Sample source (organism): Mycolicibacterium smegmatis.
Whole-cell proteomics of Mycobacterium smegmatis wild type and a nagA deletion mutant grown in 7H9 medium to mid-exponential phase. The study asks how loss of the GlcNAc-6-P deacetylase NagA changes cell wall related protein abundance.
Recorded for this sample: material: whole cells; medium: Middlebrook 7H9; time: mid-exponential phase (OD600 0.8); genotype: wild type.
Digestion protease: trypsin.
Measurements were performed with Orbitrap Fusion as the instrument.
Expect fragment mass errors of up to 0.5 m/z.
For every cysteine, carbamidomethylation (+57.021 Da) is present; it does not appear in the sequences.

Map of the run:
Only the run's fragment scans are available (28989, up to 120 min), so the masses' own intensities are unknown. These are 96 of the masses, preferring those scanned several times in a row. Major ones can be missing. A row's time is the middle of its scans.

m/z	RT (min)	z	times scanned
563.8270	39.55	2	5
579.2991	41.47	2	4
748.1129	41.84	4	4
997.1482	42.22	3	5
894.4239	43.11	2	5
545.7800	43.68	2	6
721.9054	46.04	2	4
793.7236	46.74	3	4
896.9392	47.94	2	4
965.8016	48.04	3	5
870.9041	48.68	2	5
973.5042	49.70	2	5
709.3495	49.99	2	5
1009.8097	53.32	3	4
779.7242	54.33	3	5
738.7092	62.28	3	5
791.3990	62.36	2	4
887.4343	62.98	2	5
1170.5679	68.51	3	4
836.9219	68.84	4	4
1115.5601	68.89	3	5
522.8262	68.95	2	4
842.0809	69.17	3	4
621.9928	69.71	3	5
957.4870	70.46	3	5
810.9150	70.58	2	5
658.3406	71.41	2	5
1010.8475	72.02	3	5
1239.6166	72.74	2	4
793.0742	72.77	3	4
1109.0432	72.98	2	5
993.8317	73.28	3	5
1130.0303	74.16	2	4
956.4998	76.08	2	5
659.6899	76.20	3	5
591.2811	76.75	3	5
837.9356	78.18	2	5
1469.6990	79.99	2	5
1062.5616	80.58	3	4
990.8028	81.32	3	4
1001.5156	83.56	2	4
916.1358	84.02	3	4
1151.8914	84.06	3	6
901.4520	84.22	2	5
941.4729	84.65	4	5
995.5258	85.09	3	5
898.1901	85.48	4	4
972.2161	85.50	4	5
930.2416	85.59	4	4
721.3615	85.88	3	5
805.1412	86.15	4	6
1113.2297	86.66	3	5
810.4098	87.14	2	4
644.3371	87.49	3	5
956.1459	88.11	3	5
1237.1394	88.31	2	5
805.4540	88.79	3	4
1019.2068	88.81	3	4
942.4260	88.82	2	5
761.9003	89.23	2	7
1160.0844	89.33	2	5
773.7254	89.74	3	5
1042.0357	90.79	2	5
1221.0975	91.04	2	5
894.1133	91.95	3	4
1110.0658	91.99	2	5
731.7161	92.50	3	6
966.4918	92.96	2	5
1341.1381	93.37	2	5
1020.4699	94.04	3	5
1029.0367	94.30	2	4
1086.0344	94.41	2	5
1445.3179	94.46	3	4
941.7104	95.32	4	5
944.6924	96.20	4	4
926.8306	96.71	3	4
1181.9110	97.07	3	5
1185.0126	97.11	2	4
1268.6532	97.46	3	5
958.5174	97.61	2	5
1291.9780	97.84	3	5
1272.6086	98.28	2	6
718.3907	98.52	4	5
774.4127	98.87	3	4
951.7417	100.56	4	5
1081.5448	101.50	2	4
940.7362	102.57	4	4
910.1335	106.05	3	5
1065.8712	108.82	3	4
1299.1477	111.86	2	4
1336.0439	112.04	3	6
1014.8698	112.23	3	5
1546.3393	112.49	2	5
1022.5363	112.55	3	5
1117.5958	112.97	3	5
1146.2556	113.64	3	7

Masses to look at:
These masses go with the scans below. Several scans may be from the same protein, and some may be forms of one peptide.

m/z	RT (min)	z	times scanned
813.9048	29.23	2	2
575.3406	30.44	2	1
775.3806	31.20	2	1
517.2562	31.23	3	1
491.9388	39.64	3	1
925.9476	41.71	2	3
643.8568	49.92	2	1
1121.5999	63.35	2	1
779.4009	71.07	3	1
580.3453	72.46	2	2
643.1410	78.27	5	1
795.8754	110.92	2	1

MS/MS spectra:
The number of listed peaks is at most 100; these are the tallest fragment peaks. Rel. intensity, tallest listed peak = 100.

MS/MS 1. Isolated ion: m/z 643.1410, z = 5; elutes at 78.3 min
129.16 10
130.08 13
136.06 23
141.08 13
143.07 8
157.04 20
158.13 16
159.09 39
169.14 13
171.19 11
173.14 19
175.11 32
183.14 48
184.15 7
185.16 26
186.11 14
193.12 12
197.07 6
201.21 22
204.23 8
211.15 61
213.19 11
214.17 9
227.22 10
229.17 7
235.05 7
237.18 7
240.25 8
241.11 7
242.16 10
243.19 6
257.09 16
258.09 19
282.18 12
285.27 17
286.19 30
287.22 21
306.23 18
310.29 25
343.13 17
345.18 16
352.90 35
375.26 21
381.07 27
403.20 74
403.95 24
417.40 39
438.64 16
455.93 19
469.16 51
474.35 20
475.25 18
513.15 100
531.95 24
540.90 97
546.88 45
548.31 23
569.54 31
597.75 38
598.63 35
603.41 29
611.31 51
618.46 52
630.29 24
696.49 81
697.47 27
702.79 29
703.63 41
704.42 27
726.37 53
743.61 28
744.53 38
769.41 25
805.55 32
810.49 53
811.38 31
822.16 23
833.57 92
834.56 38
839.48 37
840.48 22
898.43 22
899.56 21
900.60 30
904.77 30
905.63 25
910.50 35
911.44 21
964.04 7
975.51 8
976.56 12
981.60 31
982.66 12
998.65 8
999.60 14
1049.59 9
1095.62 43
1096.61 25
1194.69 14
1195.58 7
Proposed peptides:
  TDRLPLHPPAHWDTVAPLVNAAIDHEAVR - 0.99
Source protein: Uncharacterized protein (MSMEI_3860, I7FNN4)
What each peak is:
159.09	immonium W
173.14	y3^2+
175.11	y1
306.23	y5^2+
345.18	y3 or a3
417.40	b7^2+
455.93	y8^2+
474.35	y4
546.88	b14^3+
548.31	y10^2+
611.31	y5
618.46	b11^2+
696.49	b6
697.47	b6 isotope
726.37	y6
744.53	b20^3+
833.57	b7
834.56	b7 isotope
839.48	y7
840.48	y7 isotope
904.77	b16^2+
910.50	y8
911.44	y8 isotope
981.60	y9
982.66	y9 isotope
999.60	a9 or y27^3+
1095.62	y10
1096.61	y10 isotope
1194.69	y11
1195.58	y11 isotope

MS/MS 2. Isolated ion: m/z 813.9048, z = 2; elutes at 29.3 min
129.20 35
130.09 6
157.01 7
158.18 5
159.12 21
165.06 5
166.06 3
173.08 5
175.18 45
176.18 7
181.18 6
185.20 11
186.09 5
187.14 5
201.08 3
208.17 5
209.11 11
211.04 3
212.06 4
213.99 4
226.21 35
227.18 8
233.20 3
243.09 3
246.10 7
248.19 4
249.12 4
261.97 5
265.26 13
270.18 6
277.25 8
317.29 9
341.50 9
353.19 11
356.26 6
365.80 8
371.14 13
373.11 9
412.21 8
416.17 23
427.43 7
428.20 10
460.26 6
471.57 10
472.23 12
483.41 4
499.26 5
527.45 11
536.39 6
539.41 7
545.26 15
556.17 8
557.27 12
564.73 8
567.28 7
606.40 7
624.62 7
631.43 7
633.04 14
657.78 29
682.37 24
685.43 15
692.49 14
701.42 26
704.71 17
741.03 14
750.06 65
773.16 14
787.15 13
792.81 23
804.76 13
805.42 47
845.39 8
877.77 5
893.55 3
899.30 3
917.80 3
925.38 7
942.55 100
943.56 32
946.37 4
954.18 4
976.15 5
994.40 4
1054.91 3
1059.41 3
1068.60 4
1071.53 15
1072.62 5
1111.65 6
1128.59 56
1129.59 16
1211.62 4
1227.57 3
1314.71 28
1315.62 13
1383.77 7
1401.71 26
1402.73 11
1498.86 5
Proposed peptides:
  KPSWGEPYHEVAAR - 0.99
Source protein: Phosphoglycerate mutase (MSMEI_0944, I7G4H8)
What each peak is:
159.12	immonium W
175.18	y1
208.17	b2-H2O
209.11	b2-NH3
226.21	b2
246.10	y2
317.29	y3
416.17	y4
499.26	b4
527.45	y9-H2O^2+ or y5-H2O
536.39	y9^2+
539.41	b5-NH3
545.26	y5
657.78	y11^2+
682.37	y6
685.43	b6
692.49	y12-H2O^2+
701.42	y12^2+
741.03	y13-H2O^2+
750.06	y13^2+
804.76	precursor-H2O^2+
845.39	y7
942.55	y8
943.56	y8 isotope
1071.53	y9
1072.62	y9 isotope
1111.65	y10-NH3
1128.59	y10
1129.59	y10 isotope
1211.62	b10
1314.71	y11
1315.62	y11 isotope
1383.77	y12-H2O
1401.71	y12
1402.73	y12 isotope
1498.86	y13

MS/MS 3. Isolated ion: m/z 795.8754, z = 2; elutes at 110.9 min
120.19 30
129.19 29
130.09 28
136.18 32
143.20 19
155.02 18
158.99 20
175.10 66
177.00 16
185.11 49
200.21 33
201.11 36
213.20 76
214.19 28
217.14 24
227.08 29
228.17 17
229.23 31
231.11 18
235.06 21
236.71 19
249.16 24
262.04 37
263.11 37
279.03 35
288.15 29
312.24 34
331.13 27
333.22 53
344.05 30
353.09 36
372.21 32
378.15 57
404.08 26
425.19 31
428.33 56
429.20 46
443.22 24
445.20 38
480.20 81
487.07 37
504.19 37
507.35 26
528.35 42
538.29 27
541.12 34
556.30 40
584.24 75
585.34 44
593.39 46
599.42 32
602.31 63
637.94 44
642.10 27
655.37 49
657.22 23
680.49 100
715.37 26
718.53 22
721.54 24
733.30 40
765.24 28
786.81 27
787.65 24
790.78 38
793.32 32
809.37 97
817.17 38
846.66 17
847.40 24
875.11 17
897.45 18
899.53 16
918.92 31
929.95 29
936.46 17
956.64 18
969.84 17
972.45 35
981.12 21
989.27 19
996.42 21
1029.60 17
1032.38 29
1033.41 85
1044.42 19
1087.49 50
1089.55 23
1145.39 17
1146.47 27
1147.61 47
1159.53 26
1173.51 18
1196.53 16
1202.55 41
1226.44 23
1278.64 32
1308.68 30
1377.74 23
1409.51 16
Proposed peptides:
  QLFDDYESLFASR - 0.99
Source protein: Alanine and proline rich protein (MSMEG_0368, A0QPE3)
What each peak is:
120.19	immonium F
136.18	immonium Y
175.10	y1
262.04	y2
333.22	y3
372.21	b3-NH3
480.20	y4
504.19	b4
593.39	y5
680.49	y6
765.24	b6-NH3
786.81	precursor-H2O^2+
809.37	y7
972.45	y8
1087.49	y9
1202.55	y10

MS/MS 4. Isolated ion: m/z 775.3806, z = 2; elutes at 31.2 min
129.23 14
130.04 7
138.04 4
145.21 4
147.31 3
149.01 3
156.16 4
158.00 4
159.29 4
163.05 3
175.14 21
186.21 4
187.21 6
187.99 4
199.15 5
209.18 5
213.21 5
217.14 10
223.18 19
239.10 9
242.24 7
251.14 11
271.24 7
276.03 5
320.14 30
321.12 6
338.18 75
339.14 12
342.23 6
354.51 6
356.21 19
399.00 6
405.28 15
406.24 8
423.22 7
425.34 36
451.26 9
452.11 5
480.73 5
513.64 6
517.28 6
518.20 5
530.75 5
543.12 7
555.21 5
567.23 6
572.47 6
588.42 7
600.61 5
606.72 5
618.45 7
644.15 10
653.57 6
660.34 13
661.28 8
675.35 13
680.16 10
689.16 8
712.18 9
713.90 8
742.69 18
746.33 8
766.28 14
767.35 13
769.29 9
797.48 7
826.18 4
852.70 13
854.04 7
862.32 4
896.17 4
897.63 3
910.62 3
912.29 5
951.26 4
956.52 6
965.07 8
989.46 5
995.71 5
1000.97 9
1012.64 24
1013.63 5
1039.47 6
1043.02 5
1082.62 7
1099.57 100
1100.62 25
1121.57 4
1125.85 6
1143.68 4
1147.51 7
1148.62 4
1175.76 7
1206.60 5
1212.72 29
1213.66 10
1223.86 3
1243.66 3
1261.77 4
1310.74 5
Proposed peptides:
  EAHISCGAALDHLR - 0.99
Source protein: Uncharacterized protein (MSMEI_3860, I7FNN4)
What each peak is:
175.14	y1
271.24	y2-NH3
320.14	b3-H2O
338.18	b3
423.22	a4
425.34	y3
451.26	b4
653.57	y5
675.35	y12^2+
766.28	precursor-H2O^2+
852.70	y8
1012.64	y9
1013.63	y9 isotope
1082.62	y10-NH3
1099.57	y10
1100.62	y10 isotope
1212.72	y11
1213.66	y11 isotope

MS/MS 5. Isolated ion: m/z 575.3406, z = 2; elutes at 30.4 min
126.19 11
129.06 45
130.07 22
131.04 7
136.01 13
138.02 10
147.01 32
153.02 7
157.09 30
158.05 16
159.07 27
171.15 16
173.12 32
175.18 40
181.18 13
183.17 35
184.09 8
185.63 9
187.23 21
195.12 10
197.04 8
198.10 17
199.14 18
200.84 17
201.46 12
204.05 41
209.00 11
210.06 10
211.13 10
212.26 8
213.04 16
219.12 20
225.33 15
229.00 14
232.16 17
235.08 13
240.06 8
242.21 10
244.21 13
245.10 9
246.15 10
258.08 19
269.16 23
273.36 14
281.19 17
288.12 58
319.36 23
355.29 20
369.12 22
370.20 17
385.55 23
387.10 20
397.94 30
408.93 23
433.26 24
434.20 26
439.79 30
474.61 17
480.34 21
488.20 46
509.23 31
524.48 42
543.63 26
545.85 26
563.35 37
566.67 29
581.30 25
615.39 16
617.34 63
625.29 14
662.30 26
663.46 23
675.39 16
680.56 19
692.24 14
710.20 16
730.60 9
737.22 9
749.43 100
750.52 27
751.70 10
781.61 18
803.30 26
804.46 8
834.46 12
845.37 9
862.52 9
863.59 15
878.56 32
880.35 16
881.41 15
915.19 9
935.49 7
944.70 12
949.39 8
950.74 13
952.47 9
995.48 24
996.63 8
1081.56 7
Proposed peptides:
  VTAPTVVIHGR - 0.99
Source protein: Hydrolase, alpha/beta fold family protein (MSMEG_1352, A0QS51)
What each peak is:
157.09	y1-H2O
173.12	a2
175.18	y1
183.17	b2-H2O
232.16	y2
244.21	a3
369.12	y3 or b4
439.79	y8^2+
488.20	b10^2+
581.30	y5
680.56	y6
781.61	y7 or b8
878.56	y8
949.39	y9

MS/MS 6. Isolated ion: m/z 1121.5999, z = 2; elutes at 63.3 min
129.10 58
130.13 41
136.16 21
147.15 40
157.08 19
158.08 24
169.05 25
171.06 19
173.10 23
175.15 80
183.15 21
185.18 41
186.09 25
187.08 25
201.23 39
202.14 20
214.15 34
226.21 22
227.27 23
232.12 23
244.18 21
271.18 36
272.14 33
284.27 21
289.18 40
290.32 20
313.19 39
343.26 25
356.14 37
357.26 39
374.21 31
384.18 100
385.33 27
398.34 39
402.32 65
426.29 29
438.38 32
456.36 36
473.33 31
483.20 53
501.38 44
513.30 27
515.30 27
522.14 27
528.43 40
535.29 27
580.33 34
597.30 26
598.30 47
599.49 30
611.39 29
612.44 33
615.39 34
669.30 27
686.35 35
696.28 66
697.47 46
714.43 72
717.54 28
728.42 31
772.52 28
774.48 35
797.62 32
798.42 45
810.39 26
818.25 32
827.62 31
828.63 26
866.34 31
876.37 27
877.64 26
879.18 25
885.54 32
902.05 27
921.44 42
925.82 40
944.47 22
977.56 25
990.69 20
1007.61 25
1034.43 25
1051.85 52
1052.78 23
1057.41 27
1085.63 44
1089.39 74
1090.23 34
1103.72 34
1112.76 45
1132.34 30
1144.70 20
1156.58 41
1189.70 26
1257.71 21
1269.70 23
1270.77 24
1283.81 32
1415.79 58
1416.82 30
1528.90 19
Proposed peptides:
  SGGSIVNVLPESAKEGSVEAAIK - 0.99
Source protein: Short chain dehydrogenase (MSMEG_3619, A0QYD4)
What each peak is:
147.15	y1
202.14	b3
271.18	b4-H2O
289.18	b4
374.21	a5
402.32	y4
473.33	a6
501.38	b6
513.30	y5-H2O
597.30	b7-H2O
598.30	b7-NH3
615.39	b7
714.43	b8
717.54	y7
774.48	y8
810.39	b9-NH3
827.62	b9
977.56	y19^2+
1112.76	precursor-H2O^2+
1189.70	y12
1415.79	y14
1416.82	y14 isotope
1528.90	y15

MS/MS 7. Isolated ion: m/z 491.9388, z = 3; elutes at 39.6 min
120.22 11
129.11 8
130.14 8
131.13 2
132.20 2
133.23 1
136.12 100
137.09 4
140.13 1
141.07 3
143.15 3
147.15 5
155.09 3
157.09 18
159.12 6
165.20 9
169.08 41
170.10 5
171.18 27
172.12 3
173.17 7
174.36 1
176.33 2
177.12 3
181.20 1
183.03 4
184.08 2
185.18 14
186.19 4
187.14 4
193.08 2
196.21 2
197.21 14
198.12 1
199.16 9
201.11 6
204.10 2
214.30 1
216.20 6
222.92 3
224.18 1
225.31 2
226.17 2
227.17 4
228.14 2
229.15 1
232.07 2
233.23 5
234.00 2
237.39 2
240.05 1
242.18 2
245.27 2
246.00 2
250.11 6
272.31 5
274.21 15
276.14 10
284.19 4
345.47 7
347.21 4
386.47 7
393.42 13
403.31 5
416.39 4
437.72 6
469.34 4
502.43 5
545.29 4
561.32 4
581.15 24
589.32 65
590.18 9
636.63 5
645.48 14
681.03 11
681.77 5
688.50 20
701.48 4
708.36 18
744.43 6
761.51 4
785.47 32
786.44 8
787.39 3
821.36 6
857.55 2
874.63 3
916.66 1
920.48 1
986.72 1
Proposed peptides:
  LAEASQLTESLRR - 0.90
Source protein: Uncharacterized protein (MSMEI_3860, I7FNN4)
What each peak is:
157.09	a2 or y1-H2O
185.18	b2
437.72	y7^2+
545.29	y9^2+
581.15	y10^2+
645.48	y11^2+
681.03	y12^2+
761.51	y6
874.63	y7

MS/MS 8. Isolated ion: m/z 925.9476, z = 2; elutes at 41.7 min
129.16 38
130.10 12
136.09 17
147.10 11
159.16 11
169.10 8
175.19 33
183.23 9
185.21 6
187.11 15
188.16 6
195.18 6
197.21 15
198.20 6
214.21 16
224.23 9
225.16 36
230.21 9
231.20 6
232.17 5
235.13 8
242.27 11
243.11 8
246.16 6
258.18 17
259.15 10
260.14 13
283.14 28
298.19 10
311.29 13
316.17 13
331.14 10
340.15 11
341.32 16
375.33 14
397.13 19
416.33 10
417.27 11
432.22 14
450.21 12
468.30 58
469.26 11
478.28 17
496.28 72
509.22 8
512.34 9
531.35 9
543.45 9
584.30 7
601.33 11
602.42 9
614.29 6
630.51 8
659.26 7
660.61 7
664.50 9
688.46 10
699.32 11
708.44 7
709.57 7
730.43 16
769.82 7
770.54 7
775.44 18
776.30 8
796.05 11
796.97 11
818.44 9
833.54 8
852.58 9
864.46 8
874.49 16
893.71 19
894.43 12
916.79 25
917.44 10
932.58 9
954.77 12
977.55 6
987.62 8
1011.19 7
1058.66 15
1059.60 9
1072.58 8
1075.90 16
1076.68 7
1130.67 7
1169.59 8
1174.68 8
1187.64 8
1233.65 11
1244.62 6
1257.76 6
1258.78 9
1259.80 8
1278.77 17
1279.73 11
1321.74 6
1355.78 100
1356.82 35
Proposed peptides:
  HSDGVPAEALVSSPEAER - 0.99
Source protein: Uncharacterized protein (MSMEI_3860, I7FNN4)
What each peak is:
175.19	y1
197.21	a2
225.16	b2
340.15	b3
375.33	y3
397.13	b4
468.30	a5
478.28	b5-H2O
496.28	b5
584.30	y5-NH3
601.33	y5
664.50	b7
688.46	y6
775.44	y7 or b8-H2O
864.46	b9
874.49	y8
977.55	b10
987.62	y9
1058.66	y10 or b11-H2O
1169.59	y11-H2O
1187.64	y11
1258.78	y12
1259.80	y12 isotope
1355.78	y13
1356.82	y13 isotope

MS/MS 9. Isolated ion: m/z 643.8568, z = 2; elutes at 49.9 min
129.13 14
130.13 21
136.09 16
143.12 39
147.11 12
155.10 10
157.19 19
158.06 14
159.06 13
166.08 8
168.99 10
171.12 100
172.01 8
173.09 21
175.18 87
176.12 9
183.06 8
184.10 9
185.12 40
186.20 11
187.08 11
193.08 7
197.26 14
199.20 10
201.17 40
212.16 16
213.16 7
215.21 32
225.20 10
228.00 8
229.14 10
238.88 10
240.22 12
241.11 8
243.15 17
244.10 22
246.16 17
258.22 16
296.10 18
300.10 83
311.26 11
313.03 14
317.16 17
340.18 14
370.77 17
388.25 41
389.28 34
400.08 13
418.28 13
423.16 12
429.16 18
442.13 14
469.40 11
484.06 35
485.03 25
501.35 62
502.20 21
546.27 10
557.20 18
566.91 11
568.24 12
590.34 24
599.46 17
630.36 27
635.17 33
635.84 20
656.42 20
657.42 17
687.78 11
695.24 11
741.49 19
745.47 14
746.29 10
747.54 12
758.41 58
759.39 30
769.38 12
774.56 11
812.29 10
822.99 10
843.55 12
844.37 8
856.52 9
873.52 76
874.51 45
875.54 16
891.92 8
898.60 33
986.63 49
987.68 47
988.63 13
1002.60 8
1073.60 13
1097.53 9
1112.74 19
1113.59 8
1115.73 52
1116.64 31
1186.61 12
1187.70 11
Proposed peptides:
  RSLAEVLEVDR - 0.90
Source protein: Uncharacterized protein (MSMEI_3860, I7FNN4)
What each peak is:
129.13	a1
157.19	y1-H2O
175.18	y1
244.10	b2
340.18	b3-NH3
635.17	precursor-H2O^2+
656.42	b6
769.38	b7
898.60	b8
1112.74	b10

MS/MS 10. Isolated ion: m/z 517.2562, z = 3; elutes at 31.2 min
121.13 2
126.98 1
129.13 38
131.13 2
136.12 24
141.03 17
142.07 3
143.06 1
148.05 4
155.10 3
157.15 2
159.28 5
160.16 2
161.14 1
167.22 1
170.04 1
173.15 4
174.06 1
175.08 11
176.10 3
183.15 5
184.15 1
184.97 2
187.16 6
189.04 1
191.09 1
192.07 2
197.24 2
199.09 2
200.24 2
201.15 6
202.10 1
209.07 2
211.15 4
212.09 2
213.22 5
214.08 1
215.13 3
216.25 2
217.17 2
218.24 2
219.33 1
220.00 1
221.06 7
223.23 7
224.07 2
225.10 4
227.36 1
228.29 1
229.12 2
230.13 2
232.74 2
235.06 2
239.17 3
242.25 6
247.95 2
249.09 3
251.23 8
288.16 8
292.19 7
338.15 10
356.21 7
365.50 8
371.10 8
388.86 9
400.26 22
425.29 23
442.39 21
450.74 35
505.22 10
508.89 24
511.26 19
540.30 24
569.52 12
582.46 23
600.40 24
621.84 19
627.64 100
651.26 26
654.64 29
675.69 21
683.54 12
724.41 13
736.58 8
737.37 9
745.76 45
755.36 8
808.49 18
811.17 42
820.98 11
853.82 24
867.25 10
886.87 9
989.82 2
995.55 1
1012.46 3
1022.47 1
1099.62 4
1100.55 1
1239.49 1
The same neutral mass as scan 4, at another charge and at about the same time. The peaks in common include scan 4's b3, y1, y3, y9, y10 and y12^2+.
Proposed peptides:
  EAHISCGAALDHLR - 0.99
Source protein: Uncharacterized protein (MSMEI_3860, I7FNN4)
What each peak is:
173.15	a2
175.08	y1
183.15	b2-H2O
201.15	b2
213.22	y3^2+
288.16	y2
338.15	b3
425.29	y3
450.74	y12^3+
511.26	precursor-H2O^3+
540.30	y4
675.69	y12^2+
724.41	y6
737.37	b7-H2O
755.36	b7
1012.46	y9
1099.62	y10
1100.55	y10 isotope

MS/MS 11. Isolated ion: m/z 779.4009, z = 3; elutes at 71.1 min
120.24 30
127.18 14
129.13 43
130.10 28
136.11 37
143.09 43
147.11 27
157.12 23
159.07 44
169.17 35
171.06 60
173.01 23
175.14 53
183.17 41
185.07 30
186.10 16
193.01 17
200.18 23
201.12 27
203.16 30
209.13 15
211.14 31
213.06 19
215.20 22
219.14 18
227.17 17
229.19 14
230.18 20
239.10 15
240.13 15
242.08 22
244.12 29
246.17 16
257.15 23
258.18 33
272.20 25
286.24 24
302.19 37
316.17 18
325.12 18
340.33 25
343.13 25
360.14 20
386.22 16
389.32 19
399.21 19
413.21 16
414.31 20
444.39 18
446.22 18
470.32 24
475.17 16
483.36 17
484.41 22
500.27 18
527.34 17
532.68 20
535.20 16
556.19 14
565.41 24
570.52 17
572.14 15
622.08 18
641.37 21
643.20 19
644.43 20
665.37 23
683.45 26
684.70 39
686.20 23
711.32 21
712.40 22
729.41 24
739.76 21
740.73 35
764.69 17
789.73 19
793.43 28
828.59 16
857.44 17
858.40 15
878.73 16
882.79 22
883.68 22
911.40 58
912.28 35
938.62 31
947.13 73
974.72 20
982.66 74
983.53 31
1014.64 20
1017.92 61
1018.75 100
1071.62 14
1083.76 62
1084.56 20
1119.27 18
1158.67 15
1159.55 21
Proposed peptides:
  VAMAAAGWVIHVDRFPN[Deamidated]PNNR - 0.45
  VAMAAAGWVIHVDRFPNPNNR at M+1 - 0.35
  VAMAAAGWVIHVDRFPNPNN[Deamidated]R - 0.05
The 1 Da shift has two readings: isotope or deamidation.
Source protein: Uncharacterized protein (MSMEI_3860, I7FNN4)
What each peak is for the leading candidate:
120.24	immonium F
143.09	a2
157.12	y1-H2O
159.07	immonium W
171.06	b2
175.14	y1
302.19	b3
386.22	y3-NH3
444.39	b5
500.27	y4
712.40	y6
739.76	b14^2+
740.73	y12^2+
857.44	b9
911.40	y15^2+
947.13	y16^2+
982.66	y17^2+
1017.92	y18^2+
1083.76	y19^2+
1119.27	y20^2+

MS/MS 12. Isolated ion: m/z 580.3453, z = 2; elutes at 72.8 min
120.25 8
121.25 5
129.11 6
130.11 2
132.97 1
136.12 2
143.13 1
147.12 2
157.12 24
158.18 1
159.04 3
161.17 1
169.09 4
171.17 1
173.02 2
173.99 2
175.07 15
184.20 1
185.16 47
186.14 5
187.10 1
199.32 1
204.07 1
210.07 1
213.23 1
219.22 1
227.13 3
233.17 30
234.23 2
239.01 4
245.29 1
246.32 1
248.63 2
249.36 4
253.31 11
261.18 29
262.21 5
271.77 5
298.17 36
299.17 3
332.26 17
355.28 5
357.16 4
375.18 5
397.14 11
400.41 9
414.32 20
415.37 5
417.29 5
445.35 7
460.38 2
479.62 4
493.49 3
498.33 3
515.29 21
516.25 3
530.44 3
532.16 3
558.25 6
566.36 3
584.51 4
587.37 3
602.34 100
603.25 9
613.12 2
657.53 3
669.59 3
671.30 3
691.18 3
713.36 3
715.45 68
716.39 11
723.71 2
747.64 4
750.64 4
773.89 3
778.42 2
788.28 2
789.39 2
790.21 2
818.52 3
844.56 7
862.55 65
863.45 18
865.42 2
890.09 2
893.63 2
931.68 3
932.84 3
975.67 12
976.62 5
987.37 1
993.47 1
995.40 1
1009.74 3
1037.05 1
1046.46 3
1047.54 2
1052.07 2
Proposed peptides:
  LALFLSTPAAR - 0.99
Source protein: Short chain dehydrogenase (MSMEG_3619, A0QYD4)
What each peak is:
120.25	immonium F
157.12	a2 or y1-H2O
175.07	y1
185.16	b2
298.17	b3
414.32	y4
415.37	y4 isotope
417.29	a4
445.35	b4
498.33	y5-NH3
515.29	y5
516.25	y5 isotope
530.44	a5
602.34	y6
603.25	y6 isotope
715.45	y7
716.39	y7 isotope
844.56	y8-H2O
862.55	y8
863.45	y8 isotope
975.67	y9
976.62	y9 isotope

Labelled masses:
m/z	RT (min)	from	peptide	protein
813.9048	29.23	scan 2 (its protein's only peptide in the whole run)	KPSWGEPYHEVAAR	Phosphoglycerate mutase (I7G4H8) (rests on one peptide)
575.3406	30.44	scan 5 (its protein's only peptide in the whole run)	VTAPTVVIHGR	Hydrolase, alpha/beta fold family protein (A0QS51) (rests on one peptide)
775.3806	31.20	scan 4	EAHISCGAALDHLR	Uncharacterized protein (I7FNN4)
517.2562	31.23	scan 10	EAHISCGAALDHLR	Uncharacterized protein (I7FNN4)
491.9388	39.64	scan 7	LAEASQLTESLRR	Uncharacterized protein (I7FNN4)
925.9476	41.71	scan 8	HSDGVPAEALVSSPEAER	Uncharacterized protein (I7FNN4)
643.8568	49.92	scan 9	RSLAEVLEVDR	Uncharacterized protein (I7FNN4)
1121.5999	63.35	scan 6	SGGSIVNVLPESAKEGSVEAAIK	Short chain dehydrogenase (A0QYD4)
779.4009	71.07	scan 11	VAMAAAGWVIHVDRFPN[Deamidated]PNNR (uncertain)	Uncharacterized protein (I7FNN4)
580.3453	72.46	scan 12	LALFLSTPAAR	Short chain dehydrogenase (A0QYD4)
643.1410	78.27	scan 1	TDRLPLHPPAHWDTVAPLVNAAIDHEAVR	Uncharacterized protein (I7FNN4)
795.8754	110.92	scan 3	QLFDDYESLFASR	Alanine and proline rich protein (A0QPE3)

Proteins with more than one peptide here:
- Scans 1, 4, 7, 8, 9, 10 and 11: 6 peptides of Uncharacterized protein (MSMEI_3860, I7FNN4). These scans cover residues 58-92, 122-150, 162-174, 192-209 and 317-327 of its 327 residues.
- Scans 6 and 12: 2 peptides of Short chain dehydrogenase (MSMEG_3619, A0QYD4). These scans cover residues 123-145 and 196-206 of its 223 residues.